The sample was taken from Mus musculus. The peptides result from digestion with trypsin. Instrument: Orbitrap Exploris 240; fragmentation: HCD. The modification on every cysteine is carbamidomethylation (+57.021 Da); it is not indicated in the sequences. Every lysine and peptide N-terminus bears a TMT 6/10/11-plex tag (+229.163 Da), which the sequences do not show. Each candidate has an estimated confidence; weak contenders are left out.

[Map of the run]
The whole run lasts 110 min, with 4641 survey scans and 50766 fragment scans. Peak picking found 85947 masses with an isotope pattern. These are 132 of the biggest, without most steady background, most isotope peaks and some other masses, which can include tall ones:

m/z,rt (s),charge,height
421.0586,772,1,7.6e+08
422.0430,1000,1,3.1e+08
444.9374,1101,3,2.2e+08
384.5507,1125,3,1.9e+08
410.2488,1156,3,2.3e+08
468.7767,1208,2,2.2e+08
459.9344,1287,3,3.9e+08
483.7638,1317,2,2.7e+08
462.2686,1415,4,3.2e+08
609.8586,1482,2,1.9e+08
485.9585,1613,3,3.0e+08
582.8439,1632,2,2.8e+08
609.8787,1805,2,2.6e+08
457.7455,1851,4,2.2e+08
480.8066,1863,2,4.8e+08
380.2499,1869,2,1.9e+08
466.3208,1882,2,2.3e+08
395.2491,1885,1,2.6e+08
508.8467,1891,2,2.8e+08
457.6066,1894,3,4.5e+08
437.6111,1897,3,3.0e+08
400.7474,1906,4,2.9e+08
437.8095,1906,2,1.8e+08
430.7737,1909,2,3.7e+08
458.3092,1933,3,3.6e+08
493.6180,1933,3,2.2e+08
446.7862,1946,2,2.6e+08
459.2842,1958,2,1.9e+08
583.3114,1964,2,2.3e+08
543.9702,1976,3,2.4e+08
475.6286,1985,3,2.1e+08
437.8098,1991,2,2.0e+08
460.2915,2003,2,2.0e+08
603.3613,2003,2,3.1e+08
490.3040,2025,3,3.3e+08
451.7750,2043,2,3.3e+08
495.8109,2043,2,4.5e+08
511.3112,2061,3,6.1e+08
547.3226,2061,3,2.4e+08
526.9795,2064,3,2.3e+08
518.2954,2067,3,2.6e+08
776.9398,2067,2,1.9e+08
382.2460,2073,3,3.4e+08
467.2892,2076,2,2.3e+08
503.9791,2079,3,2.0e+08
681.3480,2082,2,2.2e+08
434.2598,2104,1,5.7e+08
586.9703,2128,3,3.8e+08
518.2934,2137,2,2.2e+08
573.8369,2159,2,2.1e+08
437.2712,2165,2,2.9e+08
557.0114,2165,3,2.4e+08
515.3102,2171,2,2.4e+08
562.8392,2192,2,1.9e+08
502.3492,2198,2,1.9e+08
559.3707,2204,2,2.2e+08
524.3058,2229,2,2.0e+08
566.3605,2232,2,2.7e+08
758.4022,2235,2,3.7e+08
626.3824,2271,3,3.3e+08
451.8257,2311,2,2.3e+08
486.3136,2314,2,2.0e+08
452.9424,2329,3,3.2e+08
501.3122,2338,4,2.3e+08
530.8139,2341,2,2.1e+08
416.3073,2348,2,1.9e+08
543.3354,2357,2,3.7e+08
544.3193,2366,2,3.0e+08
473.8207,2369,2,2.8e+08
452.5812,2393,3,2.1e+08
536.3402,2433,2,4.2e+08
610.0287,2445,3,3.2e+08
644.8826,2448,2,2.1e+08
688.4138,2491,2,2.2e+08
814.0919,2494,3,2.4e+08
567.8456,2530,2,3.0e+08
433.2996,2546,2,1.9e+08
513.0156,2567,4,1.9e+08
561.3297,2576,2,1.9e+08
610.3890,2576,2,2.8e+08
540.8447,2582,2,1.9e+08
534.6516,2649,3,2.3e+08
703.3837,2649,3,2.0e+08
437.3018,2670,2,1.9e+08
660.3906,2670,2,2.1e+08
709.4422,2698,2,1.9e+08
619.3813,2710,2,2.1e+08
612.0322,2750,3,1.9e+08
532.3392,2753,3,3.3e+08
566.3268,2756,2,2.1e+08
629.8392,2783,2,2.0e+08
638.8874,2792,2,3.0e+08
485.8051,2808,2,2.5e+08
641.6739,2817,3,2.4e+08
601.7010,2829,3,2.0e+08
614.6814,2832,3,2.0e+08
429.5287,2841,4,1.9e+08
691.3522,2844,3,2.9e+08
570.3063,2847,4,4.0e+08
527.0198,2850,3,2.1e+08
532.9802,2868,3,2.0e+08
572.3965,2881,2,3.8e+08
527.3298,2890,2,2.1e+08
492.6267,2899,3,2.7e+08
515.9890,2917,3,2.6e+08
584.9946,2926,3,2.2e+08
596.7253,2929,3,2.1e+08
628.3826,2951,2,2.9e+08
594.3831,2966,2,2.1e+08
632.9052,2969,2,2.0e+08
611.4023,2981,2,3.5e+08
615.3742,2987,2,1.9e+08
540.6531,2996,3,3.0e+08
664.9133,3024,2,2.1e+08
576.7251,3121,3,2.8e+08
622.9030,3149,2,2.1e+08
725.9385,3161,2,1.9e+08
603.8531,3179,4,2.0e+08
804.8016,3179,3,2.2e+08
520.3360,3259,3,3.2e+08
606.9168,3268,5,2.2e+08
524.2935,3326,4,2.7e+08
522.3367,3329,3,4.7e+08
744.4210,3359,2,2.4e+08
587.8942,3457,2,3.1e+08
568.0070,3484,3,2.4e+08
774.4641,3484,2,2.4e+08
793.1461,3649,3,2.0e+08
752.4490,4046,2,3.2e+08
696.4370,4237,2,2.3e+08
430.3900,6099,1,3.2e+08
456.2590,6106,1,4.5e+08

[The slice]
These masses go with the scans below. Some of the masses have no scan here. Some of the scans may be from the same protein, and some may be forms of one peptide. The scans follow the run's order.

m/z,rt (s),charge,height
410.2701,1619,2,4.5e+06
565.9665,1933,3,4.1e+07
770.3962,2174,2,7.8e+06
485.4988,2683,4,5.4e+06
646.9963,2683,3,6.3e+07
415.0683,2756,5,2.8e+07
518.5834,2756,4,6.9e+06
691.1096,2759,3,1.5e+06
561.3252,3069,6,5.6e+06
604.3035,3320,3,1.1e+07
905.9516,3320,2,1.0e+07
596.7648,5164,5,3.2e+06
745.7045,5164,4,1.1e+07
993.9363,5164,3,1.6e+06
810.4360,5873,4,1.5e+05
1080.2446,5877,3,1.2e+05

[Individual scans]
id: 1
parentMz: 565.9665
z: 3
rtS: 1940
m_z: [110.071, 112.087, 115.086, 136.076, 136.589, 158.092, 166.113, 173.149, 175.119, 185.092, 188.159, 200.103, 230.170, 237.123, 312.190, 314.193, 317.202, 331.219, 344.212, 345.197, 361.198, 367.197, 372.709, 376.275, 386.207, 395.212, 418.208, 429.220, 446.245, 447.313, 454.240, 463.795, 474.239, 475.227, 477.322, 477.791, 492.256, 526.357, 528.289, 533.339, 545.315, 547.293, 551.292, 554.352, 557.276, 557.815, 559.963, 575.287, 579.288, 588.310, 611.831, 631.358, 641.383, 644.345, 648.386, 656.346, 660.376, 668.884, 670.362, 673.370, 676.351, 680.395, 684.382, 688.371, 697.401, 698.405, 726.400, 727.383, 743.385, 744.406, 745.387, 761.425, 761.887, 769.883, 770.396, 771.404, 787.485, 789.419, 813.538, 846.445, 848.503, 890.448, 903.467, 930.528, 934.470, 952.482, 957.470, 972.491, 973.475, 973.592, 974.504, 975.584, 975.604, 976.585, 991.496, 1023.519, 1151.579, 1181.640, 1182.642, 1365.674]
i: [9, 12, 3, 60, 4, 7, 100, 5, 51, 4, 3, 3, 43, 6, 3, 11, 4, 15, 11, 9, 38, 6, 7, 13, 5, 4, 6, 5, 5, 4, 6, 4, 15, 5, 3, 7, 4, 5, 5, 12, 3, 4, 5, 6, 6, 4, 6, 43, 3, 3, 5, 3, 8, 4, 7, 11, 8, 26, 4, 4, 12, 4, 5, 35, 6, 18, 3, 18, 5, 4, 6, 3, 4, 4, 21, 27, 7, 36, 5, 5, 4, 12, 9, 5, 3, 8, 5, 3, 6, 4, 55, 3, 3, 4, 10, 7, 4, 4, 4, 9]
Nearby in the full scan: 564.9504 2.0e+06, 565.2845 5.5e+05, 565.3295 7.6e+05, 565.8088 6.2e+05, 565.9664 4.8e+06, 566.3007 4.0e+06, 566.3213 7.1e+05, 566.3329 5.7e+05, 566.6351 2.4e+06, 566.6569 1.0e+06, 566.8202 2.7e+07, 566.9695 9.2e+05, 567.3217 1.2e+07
Marked peaks: 175.12 [y1], 331.22 [y2], 166.11 [y2++], 446.25 [y3], 545.32 [y4], 673.37 [y5], 744.41 [y6], 372.71 [y6++], 454.24 [y7++], 611.83 [y10++], 676.35 [y11++], 345.20 [b1], 474.24 [b2], 575.29 [b3], 688.37 [b4], 789.42 [b5], 952.48 [b6], 1023.52 [b7], 1151.58 [b8], 1365.67 [b10], 158.09 [y1-NH3], 314.19 [y2-NH3], 429.22 [y3-NH3], 528.29 [y4-NH3], 656.35 [y5-NH3], 726.40 [y6-H2O], 727.38 [y6-NH3], 890.45 [y7-NH3], 991.50 [y8-NH3], 557.28 [b3-H2O], 670.36 [b4-H2O], 771.40 [b5-H2O], 934.47 [b6-H2O], 317.20 [a1], 547.29 [a3], 660.38 [a4], 761.43 [a5], 559.96 [parent-H2O+++], 200.10 [internal AQ], 112.09 [immonium R-NH3], 136.08 [immonium Y], 230.17 [intact tag]
Leading candidate: DETLTYAQVDRR
Match confidence: high, 99%
Alternatives: -
Source protein: Long-chain fatty acid transport protein 2 (Slc27a2, O35488)
Likely co-fragmented peptide: GGPLSGPYR [z=2] - 344.21 [b2], 492.26 [y4], 554.35 [b4], 579.29 [y5], 641.38 [b5], 698.41 [b6], 846.45 [y8]

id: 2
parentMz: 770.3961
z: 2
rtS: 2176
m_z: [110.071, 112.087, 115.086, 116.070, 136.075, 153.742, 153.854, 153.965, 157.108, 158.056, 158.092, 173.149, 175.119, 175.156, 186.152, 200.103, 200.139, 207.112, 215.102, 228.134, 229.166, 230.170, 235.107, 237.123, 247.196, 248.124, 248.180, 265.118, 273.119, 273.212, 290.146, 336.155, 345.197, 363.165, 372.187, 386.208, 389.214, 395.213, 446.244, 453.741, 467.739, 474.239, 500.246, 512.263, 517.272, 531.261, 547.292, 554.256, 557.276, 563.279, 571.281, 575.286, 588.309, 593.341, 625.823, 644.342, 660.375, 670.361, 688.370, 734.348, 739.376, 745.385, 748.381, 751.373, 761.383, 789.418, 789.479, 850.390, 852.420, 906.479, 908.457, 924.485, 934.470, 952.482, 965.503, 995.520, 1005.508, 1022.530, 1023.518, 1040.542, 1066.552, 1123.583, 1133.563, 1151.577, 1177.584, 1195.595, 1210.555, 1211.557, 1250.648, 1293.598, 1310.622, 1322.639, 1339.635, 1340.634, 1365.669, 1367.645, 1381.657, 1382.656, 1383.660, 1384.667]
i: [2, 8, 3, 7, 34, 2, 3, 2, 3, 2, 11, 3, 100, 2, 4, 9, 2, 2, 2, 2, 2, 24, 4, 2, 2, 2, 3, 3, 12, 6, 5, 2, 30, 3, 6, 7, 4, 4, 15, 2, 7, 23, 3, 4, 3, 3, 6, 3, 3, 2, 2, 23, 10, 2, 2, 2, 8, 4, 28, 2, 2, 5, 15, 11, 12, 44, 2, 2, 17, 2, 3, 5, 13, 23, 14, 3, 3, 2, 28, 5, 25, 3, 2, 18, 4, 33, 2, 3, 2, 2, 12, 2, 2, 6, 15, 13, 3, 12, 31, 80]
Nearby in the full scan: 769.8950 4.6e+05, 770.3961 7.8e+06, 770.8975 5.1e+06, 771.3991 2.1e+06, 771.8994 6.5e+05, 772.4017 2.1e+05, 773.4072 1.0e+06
Against scan 1, the neutral mass is about 156.10 Da lighter. The peaks in common include scan 1's b3, b4, b5, b6, b7, b8, b10 and y1. Moved by the same mass: scan 1's y3 to 290.15 (y2 here), y4 to 389.21 (y3 here), y5 to 517.27 (y4 here), y6 to 588.31 (y5 here).
Marked peaks: 175.12 [y1], 290.15 [y2], 389.21 [y3], 517.27 [y4], 588.31 [y5], 751.37 [y6], 852.42 [y7], 965.50 [y8], 1066.55 [y9], 1195.60 [y10], 345.20 [b1], 474.24 [b2], 575.29 [b3], 688.37 [b4], 789.42 [b5], 952.48 [b6], 1023.52 [b7], 1151.58 [b8], 1250.65 [b9], 1365.67 [b10], 157.11 [y1-H2O], 158.09 [y1-NH3], 273.12 [y2-NH3], 372.19 [y3-NH3], 500.25 [y4-NH3], 571.28 [y5-NH3], 734.35 [y6-NH3], 1177.58 [y10-H2O], 557.28 [b3-H2O], 670.36 [b4-H2O], 934.47 [b6-H2O], 1005.51 [b7-H2O], 1133.56 [b8-H2O], 446.24 [a2], 547.29 [a3], 660.38 [a4], 924.49 [a6], 995.52 [a7], 1123.58 [a8], 761.38 [parent-H2O++], 200.10 [internal AQ], 200.14 [internal QV-CO], 207.11 [internal YA-CO], 215.10 [internal VD], 228.13 [internal QV], 235.11 [internal YA], 237.12 [internal TY-CO], 265.12 [internal TY], 336.16 [internal TYA], 363.17 [internal YAQ], 112.09 [immonium R-NH3], 136.08 [immonium Y], 230.17 [intact tag]
Leading candidate: DETLTYAQVDR
Match confidence: high, 99%
Alternatives: -
Source protein: Long-chain fatty acid transport protein 2 (Slc27a2, O35488)

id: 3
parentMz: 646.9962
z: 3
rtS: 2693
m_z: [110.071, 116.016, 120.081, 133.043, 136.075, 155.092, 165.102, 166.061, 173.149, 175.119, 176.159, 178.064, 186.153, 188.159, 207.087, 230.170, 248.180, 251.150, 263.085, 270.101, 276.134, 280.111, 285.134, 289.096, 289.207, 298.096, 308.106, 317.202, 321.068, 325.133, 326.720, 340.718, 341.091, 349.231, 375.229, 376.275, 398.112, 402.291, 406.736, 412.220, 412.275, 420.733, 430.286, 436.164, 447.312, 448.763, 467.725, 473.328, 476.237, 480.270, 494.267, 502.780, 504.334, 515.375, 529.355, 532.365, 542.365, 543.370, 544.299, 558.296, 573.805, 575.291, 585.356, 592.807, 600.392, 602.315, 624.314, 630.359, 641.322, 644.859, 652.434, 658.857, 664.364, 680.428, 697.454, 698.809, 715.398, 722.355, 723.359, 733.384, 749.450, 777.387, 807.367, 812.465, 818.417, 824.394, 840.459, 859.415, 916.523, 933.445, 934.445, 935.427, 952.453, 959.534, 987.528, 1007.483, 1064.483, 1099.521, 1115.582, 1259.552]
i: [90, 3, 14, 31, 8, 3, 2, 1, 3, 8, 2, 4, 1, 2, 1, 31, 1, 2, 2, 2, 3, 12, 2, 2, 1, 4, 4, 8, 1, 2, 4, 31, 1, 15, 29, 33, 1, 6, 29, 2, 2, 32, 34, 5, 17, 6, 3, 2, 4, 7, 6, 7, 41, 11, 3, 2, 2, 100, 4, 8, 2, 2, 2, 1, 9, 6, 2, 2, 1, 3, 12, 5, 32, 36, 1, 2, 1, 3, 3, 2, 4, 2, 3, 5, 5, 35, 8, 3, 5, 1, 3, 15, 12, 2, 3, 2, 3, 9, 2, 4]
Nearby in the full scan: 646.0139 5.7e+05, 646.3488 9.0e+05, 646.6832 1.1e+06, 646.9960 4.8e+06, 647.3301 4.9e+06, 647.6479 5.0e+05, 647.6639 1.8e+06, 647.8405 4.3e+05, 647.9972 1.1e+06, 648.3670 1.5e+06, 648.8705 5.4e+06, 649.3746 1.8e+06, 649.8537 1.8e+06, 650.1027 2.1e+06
Marked peaks: 376.28 [y1], 447.31 [y2], 504.33 [y3], 664.36 [y4], 824.39 [y5], 952.45 [y6], 1099.52 [y7], 1259.55 [y8], 698.81 [y9++], 317.20 [b1], 430.29 [b2], 543.37 [b3], 680.43 [b4], 340.72 [b4++], 840.46 [b5], 420.73 [b5++], 987.53 [b6], 494.27 [b6++], 1115.58 [b7], 558.30 [b7++], 807.37 [y5-NH3], 935.43 [y6-NH3], 412.28 [b2-H2O], 289.21 [a1], 402.29 [a2], 515.38 [a3], 652.43 [a4], 812.47 [a5], 959.53 [a6], 641.32 [parent-NH3+++], 251.15 [internal LH], 270.10 [internal HC-CO], 276.13 [internal FQ], 280.11 [internal CF-CO], 289.10 [internal QC], 298.10 [internal HC], 308.11 [internal CF], 321.07 [internal CC], 436.16 [internal CFQ], 110.07 [immonium H], 120.08 [immonium F], 133.04 [immonium C(cam)], 230.17 [intact tag]
Leading candidate: SLLHCFQCCGAK
Match confidence: high, 99%
Alternatives: -
Source protein: Long-chain fatty acid transport protein 2 (Slc27a2, O35488)

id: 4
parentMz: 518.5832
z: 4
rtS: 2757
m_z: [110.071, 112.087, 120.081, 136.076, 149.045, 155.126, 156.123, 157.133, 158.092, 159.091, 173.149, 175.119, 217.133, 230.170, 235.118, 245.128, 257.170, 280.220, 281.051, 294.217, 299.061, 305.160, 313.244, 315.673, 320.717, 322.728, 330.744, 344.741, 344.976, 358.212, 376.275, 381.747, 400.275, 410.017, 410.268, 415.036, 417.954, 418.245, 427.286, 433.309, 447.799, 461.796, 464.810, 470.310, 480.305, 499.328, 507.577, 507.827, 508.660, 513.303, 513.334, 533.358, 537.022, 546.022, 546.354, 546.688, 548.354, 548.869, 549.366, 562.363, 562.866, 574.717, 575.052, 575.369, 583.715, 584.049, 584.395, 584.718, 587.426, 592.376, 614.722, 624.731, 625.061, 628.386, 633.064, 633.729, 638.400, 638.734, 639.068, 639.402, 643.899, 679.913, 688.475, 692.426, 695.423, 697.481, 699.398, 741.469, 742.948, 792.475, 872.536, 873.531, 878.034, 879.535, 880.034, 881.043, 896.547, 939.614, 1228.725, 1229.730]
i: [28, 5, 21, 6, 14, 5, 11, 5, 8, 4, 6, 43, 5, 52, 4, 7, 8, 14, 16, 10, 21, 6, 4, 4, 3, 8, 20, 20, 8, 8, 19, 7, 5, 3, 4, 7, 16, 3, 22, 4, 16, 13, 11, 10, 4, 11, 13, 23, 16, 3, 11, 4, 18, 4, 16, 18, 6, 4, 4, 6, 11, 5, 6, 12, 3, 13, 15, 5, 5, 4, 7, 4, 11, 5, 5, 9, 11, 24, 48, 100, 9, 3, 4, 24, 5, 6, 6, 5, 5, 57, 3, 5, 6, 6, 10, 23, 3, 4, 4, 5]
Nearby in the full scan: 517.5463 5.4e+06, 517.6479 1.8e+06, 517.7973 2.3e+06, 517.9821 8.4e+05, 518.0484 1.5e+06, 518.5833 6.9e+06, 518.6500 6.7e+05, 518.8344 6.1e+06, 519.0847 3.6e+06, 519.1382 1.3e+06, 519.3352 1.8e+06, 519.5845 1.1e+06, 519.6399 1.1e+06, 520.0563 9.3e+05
Marked peaks: 175.12 [y1], 548.35 [y4], 695.42 [y5], 792.48 [y6], 575.37 [y7++], 643.90 [y8++], 692.43 [y9++], 742.95 [y10++], 587.43 [b1], 294.22 [b1++], 688.48 [b2], 344.74 [b2++], 461.80 [b4++], 427.29 [b5+++], 508.66 [b7+++], 546.35 [b8+++], 584.05 [b9+++], 158.09 [y1-NH3], 305.16 [y2-NH3], 418.25 [y3-NH3], 358.21 [internal PFL], 592.38 [internal PHK], 110.07 [immonium H], 112.09 [immonium R-NH3], 120.08 [immonium F], 230.17 [intact tag], 546.69 [b8+++ M+1]
Leading candidate: KTPHKPFLLFR
Match confidence: high, 99%
Alternatives: -
Source protein: Long-chain fatty acid transport protein 2 (Slc27a2, O35488)

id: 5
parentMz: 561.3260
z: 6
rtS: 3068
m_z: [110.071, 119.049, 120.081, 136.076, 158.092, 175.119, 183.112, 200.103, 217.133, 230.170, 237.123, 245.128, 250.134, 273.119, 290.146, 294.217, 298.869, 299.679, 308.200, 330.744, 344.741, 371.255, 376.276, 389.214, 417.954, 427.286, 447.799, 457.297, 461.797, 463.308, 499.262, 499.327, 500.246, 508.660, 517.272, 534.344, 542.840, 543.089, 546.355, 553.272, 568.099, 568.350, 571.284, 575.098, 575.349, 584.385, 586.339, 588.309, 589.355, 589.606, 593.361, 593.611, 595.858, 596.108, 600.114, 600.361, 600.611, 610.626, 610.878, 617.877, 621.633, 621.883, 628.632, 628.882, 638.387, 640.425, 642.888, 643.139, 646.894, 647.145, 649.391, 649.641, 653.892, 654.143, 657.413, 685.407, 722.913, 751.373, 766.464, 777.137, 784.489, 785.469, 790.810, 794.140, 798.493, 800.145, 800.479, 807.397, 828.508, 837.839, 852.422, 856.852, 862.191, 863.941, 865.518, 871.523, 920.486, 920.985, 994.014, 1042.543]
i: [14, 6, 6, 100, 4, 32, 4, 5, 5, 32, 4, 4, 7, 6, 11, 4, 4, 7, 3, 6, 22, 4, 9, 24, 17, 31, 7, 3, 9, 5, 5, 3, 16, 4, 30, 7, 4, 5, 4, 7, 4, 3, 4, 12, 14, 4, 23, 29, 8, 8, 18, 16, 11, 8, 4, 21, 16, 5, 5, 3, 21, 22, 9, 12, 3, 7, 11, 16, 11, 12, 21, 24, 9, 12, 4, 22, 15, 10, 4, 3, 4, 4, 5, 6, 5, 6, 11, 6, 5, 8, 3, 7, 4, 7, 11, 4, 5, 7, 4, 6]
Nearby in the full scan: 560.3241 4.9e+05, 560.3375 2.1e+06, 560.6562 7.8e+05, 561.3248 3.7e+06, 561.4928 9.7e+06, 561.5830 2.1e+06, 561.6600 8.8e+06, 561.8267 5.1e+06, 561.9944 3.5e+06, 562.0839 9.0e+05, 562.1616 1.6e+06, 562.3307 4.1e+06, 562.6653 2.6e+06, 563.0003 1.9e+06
Relative to scan 4, this peptide measures about 1291.61 Da heavier. Shared peaks include that scan's b1++, b2++, b4++, b5+++, b7+++, b8+++ and y1.
Marked peaks: 175.12 [y1], 290.15 [y2], 389.21 [y3], 517.27 [y4], 588.31 [y5], 751.37 [y6], 852.42 [y7], 807.40 [y13++], 863.94 [y14++], 920.49 [y15++], 994.01 [y16++], 1042.54 [y17++], 294.22 [b1++], 344.74 [b2++], 461.80 [b4++], 308.20 [b4+++], 640.43 [b5++], 427.29 [b5+++], 508.66 [b7+++], 546.36 [b8+++], 766.46 [b13+++], 800.15 [b14+++], 837.84 [b15+++], 871.52 [b16+++], 158.09 [y1-NH3], 273.12 [y2-NH3], 499.26 [y4-H2O], 500.25 [y4-NH3], 250.13 [y4-H2O++], 571.28 [y5-NH3], 200.10 [internal AQ], 217.13 [internal PF-CO], 245.13 [internal PF], 110.07 [immonium H], 120.08 [immonium F], 136.08 [immonium Y], 230.17 [intact tag], 800.48 [b14+++ M+1], 920.99 [y15++ M+1]
Leading candidate: KTPHKPFLLFRDETLTYAQVDR
Match confidence: high, 99%
Alternatives: -
Source protein: Long-chain fatty acid transport protein 2 (Slc27a2, O35488)

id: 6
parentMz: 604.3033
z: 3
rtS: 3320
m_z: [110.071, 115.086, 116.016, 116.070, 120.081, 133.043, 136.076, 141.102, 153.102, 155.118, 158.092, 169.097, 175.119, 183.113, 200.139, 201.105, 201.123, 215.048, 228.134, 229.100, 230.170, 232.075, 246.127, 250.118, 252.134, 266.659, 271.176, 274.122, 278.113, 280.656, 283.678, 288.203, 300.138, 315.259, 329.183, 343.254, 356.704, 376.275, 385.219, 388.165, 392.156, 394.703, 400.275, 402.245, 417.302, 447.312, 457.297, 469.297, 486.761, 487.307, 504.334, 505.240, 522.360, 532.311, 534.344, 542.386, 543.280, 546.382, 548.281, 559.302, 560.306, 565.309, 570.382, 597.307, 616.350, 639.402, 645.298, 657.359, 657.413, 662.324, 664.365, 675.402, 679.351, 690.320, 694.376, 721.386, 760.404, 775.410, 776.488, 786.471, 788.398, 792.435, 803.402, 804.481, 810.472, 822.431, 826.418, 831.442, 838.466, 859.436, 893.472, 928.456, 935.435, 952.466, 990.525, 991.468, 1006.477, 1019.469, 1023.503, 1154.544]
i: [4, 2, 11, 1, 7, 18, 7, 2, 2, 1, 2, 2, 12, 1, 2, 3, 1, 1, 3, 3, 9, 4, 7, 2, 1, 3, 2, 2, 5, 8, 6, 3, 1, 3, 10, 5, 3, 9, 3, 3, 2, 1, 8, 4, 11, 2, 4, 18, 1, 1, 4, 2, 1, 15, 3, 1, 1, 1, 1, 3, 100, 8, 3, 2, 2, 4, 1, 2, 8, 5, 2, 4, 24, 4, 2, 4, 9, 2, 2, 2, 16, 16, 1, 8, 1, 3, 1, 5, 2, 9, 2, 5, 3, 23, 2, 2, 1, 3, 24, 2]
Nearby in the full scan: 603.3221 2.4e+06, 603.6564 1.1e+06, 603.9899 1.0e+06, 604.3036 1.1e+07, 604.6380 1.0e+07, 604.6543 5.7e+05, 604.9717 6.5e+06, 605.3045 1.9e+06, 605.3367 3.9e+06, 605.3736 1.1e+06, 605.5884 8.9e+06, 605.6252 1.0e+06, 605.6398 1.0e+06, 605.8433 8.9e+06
Marked peaks: 175.12 [y1], 288.20 [y2], 402.25 [y3], 565.31 [y4], 679.35 [y5], 792.44 [y6], 952.47 [y7], 1023.50 [y8], 1154.54 [y9], 343.25 [b1], 400.28 [b2], 560.31 [b3], 657.36 [b4], 788.40 [b5], 859.44 [b6], 1019.47 [b7], 158.09 [y1-NH3], 271.18 [y2-NH3], 385.22 [y3-NH3], 548.28 [y4-NH3], 662.32 [y5-NH3], 775.41 [y6-NH3], 935.44 [y7-NH3], 1006.48 [y8-NH3], 315.26 [a1], 532.31 [a3], 760.40 [a5], 831.44 [a6], 991.47 [a7], 200.14 [internal LN-CO], 201.11 [internal PM-CO], 228.13 [internal LN], 229.10 [internal PM], 232.08 [internal AC], 246.13 [internal CL-CO], 250.12 [internal NY-CO], 274.12 [internal CL], 278.11 [internal NY], 300.14 [internal PMA], 388.17 [internal CLN], 392.16 [internal NYN], 505.24 [internal LNYN], 133.04 [immonium C(cam)], 136.08 [immonium Y], 230.17 [intact tag]
Leading candidate: LGCPMACLNYNIR
Match confidence: high, 99%
Alternatives: -
Source protein: Long-chain fatty acid transport protein 2 (Slc27a2, O35488)

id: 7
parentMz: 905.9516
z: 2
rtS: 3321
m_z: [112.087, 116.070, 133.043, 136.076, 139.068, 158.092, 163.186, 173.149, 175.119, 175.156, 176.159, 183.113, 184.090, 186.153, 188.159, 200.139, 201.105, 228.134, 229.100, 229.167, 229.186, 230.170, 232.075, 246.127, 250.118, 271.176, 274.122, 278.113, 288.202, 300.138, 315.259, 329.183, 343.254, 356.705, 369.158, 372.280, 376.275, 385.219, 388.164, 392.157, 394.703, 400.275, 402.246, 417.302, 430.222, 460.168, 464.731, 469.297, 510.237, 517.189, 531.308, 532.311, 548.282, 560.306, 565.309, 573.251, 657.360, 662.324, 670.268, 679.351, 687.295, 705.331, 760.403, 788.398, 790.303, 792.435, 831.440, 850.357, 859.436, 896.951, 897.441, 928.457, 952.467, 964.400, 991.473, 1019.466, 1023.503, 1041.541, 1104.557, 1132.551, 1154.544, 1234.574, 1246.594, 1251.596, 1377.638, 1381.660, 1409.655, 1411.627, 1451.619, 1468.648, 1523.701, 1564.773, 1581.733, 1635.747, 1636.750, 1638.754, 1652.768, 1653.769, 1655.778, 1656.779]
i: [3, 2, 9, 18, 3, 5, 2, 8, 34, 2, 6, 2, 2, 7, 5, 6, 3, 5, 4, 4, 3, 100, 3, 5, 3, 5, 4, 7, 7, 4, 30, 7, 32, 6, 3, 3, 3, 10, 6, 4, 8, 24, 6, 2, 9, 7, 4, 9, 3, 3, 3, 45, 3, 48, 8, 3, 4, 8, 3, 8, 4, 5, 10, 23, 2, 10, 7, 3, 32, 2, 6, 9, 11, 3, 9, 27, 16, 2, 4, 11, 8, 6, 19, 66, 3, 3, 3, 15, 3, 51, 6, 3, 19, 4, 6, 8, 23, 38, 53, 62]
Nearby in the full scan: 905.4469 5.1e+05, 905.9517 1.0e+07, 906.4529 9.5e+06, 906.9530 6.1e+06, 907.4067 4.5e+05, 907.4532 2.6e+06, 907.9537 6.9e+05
Same neutral mass as scan 6, in a different charge state and at about the same time. Shared peaks include that scan's y2, y3, y4, y5, y6, y7, y8 and y9.
Marked peaks: 175.12 [y1], 288.20 [y2], 402.25 [y3], 565.31 [y4], 679.35 [y5], 792.44 [y6], 952.47 [y7], 1023.50 [y8], 1154.54 [y9], 1251.60 [y10], 1411.63 [y11], 1468.65 [y12], 343.25 [b1], 400.28 [b2], 560.31 [b3], 657.36 [b4], 788.40 [b5], 859.44 [b6], 1019.47 [b7], 1132.55 [b8], 1246.59 [b9], 1409.66 [b10], 1523.70 [b11], 158.09 [y1-NH3], 271.18 [y2-NH3], 385.22 [y3-NH3], 548.28 [y4-NH3], 662.32 [y5-NH3], 1234.57 [y10-NH3], 1451.62 [y12-NH3], 315.26 [a1], 372.28 [a2], 532.31 [a3], 760.40 [a5], 831.44 [a6], 991.47 [a7], 1104.56 [a8], 1381.66 [a10], 896.95 [parent-H2O++], 897.44 [parent-NH3++], 200.14 [internal LN-CO], 201.11 [internal PM-CO], 228.13 [internal LN], 229.10 [internal PM], 232.08 [internal AC], 246.13 [internal CL-CO], 250.12 [internal NY-CO], 274.12 [internal CL], 278.11 [internal NY], 300.14 [internal PMA], 388.16 [internal CLN], 392.16 [internal NYN], 460.17 [internal CPMA], 573.25 [internal PMACL], 687.30 [internal PMACLN], 112.09 [immonium R-NH3], 133.04 [immonium C(cam)], 136.08 [immonium Y], 230.17 [intact tag]
Leading candidate: LGCPMACLNYNIR
Match confidence: high, 99%
Alternatives: -
Source protein: Long-chain fatty acid transport protein 2 (Slc27a2, O35488)

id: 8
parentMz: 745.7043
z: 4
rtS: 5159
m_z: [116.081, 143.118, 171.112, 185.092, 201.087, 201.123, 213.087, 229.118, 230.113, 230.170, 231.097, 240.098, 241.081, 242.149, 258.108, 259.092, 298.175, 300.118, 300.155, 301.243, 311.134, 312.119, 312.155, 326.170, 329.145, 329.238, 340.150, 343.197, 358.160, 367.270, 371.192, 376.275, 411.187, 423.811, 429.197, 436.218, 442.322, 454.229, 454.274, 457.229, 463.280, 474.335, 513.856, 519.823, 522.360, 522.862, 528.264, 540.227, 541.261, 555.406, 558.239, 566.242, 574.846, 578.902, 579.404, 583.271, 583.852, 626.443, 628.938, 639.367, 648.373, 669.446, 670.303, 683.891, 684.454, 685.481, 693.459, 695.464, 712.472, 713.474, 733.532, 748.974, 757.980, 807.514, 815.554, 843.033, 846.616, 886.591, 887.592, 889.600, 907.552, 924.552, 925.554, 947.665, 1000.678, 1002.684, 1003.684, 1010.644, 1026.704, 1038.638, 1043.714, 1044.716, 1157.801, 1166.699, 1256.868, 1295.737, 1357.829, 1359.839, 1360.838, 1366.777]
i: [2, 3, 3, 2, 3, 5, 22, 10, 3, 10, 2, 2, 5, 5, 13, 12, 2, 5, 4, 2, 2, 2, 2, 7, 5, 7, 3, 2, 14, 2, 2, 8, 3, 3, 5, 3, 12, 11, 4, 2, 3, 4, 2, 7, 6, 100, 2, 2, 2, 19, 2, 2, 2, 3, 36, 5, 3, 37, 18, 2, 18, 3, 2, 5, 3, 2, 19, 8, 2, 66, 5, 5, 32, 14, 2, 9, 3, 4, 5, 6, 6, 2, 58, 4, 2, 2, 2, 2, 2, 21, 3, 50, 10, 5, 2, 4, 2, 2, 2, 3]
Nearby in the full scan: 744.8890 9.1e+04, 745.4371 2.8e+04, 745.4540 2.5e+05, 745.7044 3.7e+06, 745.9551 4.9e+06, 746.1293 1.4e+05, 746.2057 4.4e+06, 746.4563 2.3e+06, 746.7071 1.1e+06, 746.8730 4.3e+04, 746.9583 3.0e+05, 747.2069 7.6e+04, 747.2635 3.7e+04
Marked peaks: 376.28 [y1], 733.53 [y2], 367.27 [y2++], 846.62 [y3], 423.81 [y3++], 947.67 [y4], 474.34 [y4++], 1044.72 [y5], 522.86 [y5++], 1157.80 [y6], 579.40 [y6++], 1256.87 [y7], 628.94 [y7++], 693.46 [y8++], 757.98 [y9++], 807.51 [y10++], 843.03 [y11++], 907.55 [y12++], 329.24 [b1], 442.32 [b2], 555.41 [b3], 626.44 [b4], 713.47 [b5], 925.55 [b7], 1038.64 [b8], 1166.70 [b9], 1295.74 [b10], 1366.78 [b11], 1026.70 [y5-H2O], 513.86 [y5-H2O++], 684.45 [y8-H2O++], 748.97 [y9-H2O++], 695.46 [b5-H2O], 301.24 [a1], 685.48 [a5], 1010.64 [a8], 143.12 [internal AV-CO], 171.11 [internal AV], 185.09 [internal SP], 201.09 [internal EA], 201.12 [internal DL-CO], 213.09 [internal PD], 229.12 [internal DL], 230.11 [internal QE-CO], 231.10 [internal EE-CO], 240.10 [internal QE-H2O], 241.08 [internal EE-H2O], 242.15 [internal LQ], 258.11 [internal QE], 259.09 [internal EE], 300.12 [internal SPD], 300.16 [internal EAV], 311.13 [internal QEA-H2O], 326.17 [internal PDL], 329.15 [internal QEA], 340.15 [internal VEE-H2O], 358.16 [internal VEE], 371.19 [internal LQE], 429.20 [internal EAVE], 454.23 [internal PDLQ], 457.23 [internal VEEV], 583.27 [internal PDLQE], 669.45 [internal PTLK], 230.17 [intact tag]
Leading candidate: VLLASPDLQEAVEEVLPTLKK
Match confidence: high, 99%
Alternatives: -
Source protein: Long-chain fatty acid transport protein 2 (Slc27a2, O35488)

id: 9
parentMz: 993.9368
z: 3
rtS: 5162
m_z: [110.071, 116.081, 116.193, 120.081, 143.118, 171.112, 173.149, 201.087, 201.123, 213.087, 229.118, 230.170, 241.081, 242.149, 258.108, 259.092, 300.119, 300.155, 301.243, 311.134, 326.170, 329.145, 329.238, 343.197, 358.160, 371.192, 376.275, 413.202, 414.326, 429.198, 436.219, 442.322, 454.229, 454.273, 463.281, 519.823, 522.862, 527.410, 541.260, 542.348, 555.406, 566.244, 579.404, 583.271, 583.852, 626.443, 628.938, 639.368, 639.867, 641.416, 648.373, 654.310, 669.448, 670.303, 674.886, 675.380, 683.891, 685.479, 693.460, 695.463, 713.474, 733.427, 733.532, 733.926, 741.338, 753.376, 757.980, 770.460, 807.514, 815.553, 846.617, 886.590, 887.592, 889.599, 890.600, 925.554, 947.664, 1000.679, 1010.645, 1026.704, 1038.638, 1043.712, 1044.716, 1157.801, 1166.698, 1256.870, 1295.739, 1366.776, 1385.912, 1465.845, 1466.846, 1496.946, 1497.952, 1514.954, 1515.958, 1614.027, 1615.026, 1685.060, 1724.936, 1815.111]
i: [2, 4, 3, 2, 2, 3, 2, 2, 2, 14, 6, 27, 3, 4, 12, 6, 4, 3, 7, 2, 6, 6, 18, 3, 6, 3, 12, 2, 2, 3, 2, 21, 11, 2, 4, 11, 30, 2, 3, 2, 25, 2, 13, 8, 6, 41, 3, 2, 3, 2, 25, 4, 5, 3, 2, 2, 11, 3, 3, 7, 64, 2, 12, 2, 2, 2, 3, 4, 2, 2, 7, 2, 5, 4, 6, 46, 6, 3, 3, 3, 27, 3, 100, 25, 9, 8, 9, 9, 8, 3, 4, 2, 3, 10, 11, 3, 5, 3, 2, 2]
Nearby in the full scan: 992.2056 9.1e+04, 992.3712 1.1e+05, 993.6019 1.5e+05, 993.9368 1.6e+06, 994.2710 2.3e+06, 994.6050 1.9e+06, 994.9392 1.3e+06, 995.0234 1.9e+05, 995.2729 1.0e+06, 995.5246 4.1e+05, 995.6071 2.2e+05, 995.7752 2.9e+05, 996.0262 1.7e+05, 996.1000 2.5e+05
The same neutral mass as scan 8, at another charge and at about the same time. The peaks in common include that scan's y5++, y6, y6++, y7, y7++, y8++, y9++ and y10++.
Marked peaks: 376.28 [y1], 733.53 [y2], 846.62 [y3], 947.66 [y4], 1044.72 [y5], 522.86 [y5++], 1157.80 [y6], 579.40 [y6++], 1256.87 [y7], 628.94 [y7++], 1385.91 [y8], 693.46 [y8++], 1514.95 [y9], 757.98 [y9++], 1614.03 [y10], 807.51 [y10++], 1685.06 [y11], 329.24 [b1], 442.32 [b2], 555.41 [b3], 626.44 [b4], 713.47 [b5], 925.55 [b7], 1038.64 [b8], 1166.70 [b9], 1295.74 [b10], 1366.78 [b11], 1465.85 [b12], 1026.70 [y5-H2O], 1496.95 [y9-H2O], 695.46 [b5-H2O], 301.24 [a1], 414.33 [a2], 527.41 [a3], 685.48 [a5], 1010.65 [a8], 143.12 [internal AV-CO], 171.11 [internal AV], 201.09 [internal EA], 201.12 [internal DL-CO], 213.09 [internal PD], 229.12 [internal DL], 241.08 [internal EE-H2O], 242.15 [internal LQ], 258.11 [internal QE], 259.09 [internal EE], 300.12 [internal SPD], 300.16 [internal EAV], 311.13 [internal QEA-H2O], 326.17 [internal PDL], 329.15 [internal QEA], 358.16 [internal VEE], 371.19 [internal LQE], 413.20 [internal SPDL], 429.20 [internal EAVE], 454.23 [internal PDLQ], 583.27 [internal PDLQE], 654.31 [internal PDLQEA], 669.45 [internal PTLK], 230.17 [intact tag], 1466.85 [b12 M+1], 1497.95 [y9-H2O M+1], 1515.96 [y9 M+1], 1615.03 [y10 M+1]
Leading candidate: VLLASPDLQEAVEEVLPTLKK
Match confidence: high, 99%
Alternatives: -
Source protein: Long-chain fatty acid transport protein 2 (Slc27a2, O35488)

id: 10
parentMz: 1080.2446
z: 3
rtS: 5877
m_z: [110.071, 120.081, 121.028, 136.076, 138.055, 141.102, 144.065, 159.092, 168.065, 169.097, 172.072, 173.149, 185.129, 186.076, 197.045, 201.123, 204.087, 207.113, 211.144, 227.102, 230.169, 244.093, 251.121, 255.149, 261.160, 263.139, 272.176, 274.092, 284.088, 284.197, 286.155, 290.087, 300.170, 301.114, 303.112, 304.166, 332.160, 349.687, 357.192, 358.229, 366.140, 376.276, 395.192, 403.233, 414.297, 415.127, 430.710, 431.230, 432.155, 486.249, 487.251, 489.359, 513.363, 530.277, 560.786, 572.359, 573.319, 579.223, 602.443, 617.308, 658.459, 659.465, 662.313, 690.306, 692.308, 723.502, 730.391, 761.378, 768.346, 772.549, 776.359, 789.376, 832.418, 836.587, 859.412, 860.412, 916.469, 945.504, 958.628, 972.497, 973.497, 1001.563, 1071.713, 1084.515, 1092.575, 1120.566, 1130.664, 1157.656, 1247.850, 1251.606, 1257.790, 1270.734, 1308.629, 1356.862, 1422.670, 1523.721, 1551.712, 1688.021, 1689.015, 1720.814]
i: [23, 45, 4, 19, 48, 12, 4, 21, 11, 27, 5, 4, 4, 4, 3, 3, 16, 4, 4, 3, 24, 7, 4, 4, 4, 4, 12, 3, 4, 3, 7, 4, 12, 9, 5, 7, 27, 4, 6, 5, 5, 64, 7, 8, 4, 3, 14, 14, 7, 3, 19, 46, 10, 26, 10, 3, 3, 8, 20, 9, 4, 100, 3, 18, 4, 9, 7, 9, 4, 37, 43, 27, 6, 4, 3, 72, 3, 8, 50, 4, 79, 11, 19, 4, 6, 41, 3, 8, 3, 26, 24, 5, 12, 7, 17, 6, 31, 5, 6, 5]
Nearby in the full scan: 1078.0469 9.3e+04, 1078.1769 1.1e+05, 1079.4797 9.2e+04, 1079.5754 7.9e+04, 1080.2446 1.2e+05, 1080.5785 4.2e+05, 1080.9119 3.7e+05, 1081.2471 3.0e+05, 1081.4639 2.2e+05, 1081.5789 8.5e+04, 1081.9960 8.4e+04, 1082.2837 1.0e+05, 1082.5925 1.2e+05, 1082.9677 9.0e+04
Marked peaks: 376.28 [y1], 489.36 [y2], 602.44 [y3], 659.47 [y4], 772.55 [y5], 958.63 [y6], 1071.71 [y7], 1257.79 [y8], 1356.86 [y9], 1688.02 [y12], 358.23 [b1], 530.28 [b3], 690.31 [b4], 789.38 [b5], 860.41 [b6], 973.50 [b7], 1120.57 [b8], 1251.61 [b9], 1308.63 [b10], 1422.67 [b11], 1551.71 [b12], 662.31 [a4], 761.38 [a5], 832.42 [a6], 945.50 [a7], 1092.58 [a8], 1523.72 [a12], 141.10 [internal PA-CO], 169.10 [internal PA], 172.07 [internal GN], 185.13 [internal AL], 227.10 [internal EP], 244.09 [internal NE], 261.16 [internal LF], 263.14 [internal YV], 272.18 [internal WI-CO], 284.20 [internal VAL], 286.16 [internal VW], 300.17 [internal WI], 301.11 [internal GNE], 303.11 [internal MGN], 332.16 [internal PAY], 357.19 [internal WLG], 431.23 [internal PAYV], 432.16 [internal GDCV], 486.25 [internal WIW], 617.31 [internal PAYVW], 730.39 [internal PAYVWI], 120.08 [immonium F], 136.08 [immonium Y], 159.09 [immonium W], 230.17 [intact tag], 1689.02 [y12 M+1]
Leading candidate: QGDCVALFMGNEPAYVWIWLGLLK
Match confidence: high, 99%
Alternatives: -
Source protein: Long-chain fatty acid transport protein 2 (Slc27a2, O35488)

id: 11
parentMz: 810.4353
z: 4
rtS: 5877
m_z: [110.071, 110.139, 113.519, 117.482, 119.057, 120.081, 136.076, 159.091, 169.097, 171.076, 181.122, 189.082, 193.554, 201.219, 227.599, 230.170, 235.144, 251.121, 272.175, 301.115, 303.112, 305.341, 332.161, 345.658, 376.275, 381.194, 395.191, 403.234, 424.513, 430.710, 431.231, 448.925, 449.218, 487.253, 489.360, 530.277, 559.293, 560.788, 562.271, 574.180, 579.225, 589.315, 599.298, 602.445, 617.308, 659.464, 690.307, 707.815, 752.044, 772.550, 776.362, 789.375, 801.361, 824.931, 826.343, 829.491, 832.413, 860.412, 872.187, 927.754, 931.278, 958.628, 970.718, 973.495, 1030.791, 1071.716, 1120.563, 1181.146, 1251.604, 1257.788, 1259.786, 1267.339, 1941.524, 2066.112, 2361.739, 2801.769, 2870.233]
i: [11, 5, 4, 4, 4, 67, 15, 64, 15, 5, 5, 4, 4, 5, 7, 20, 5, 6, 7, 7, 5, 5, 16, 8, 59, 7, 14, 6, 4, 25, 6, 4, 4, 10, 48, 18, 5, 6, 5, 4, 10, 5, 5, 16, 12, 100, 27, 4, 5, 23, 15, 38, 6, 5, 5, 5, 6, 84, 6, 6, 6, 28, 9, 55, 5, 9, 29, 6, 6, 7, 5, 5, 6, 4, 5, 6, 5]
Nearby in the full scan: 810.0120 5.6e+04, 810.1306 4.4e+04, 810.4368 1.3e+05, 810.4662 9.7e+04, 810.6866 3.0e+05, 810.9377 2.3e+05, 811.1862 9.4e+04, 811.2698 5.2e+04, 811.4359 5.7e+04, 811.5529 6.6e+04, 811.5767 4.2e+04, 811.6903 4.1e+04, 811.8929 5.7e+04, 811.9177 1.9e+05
Same neutral mass as scan 10, at another charge and at about the same time. Recurring here: that scan's y1, y2, y3, y4, y5, y6, y7 and y8.
Marked peaks: 376.28 [y1], 489.36 [y2], 602.45 [y3], 659.46 [y4], 772.55 [y5], 958.63 [y6], 1071.72 [y7], 1257.79 [y8], 530.28 [b3], 690.31 [b4], 789.38 [b5], 860.41 [b6], 973.50 [b7], 1120.56 [b8], 1251.60 [b9], 1181.15 [y18-H2O++], 832.41 [a6], 169.10 [internal PA], 301.12 [internal GNE], 303.11 [internal MGN], 332.16 [internal PAY], 431.23 [internal PAYV], 449.22 [internal YVW], 617.31 [internal PAYVW], 120.08 [immonium F], 136.08 [immonium Y], 159.09 [immonium W], 230.17 [intact tag]
Leading candidate: QGDCVALFMGNEPAYVWIWLGLLK
Match confidence: high, 99%
Alternatives: -
Source protein: Long-chain fatty acid transport protein 2 (Slc27a2, O35488)

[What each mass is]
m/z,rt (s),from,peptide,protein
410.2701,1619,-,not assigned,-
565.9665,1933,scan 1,DETLTYAQVDRR,Slc27a2
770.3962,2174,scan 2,DETLTYAQVDR,Slc27a2
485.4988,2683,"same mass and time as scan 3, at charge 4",SLLHCFQCCGAK,Slc27a2
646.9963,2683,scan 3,SLLHCFQCCGAK,Slc27a2
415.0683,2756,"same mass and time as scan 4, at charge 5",KTPHKPFLLFR,Slc27a2
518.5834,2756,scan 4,KTPHKPFLLFR,Slc27a2
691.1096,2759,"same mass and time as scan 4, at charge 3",KTPHKPFLLFR,Slc27a2
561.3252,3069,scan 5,KTPHKPFLLFRDETLTYAQVDR,Slc27a2
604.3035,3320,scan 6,LGCPMACLNYNIR,Slc27a2
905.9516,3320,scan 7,LGCPMACLNYNIR,Slc27a2
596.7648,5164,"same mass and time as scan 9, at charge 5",VLLASPDLQEAVEEVLPTLKK,Slc27a2
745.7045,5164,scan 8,VLLASPDLQEAVEEVLPTLKK,Slc27a2
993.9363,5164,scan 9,VLLASPDLQEAVEEVLPTLKK,Slc27a2
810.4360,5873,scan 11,QGDCVALFMGNEPAYVWIWLGLLK,Slc27a2
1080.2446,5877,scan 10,QGDCVALFMGNEPAYVWIWLGLLK,Slc27a2

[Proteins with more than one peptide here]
- Scans 1, 2, 3, 4, 5, 6, 7, 8, 9, 10 and 11: 8 peptides of Long-chain fatty acid transport protein 2 (Slc27a2, O35488). These scans cover residues 65-87, 103-139 and 142-174 of its 620 residues.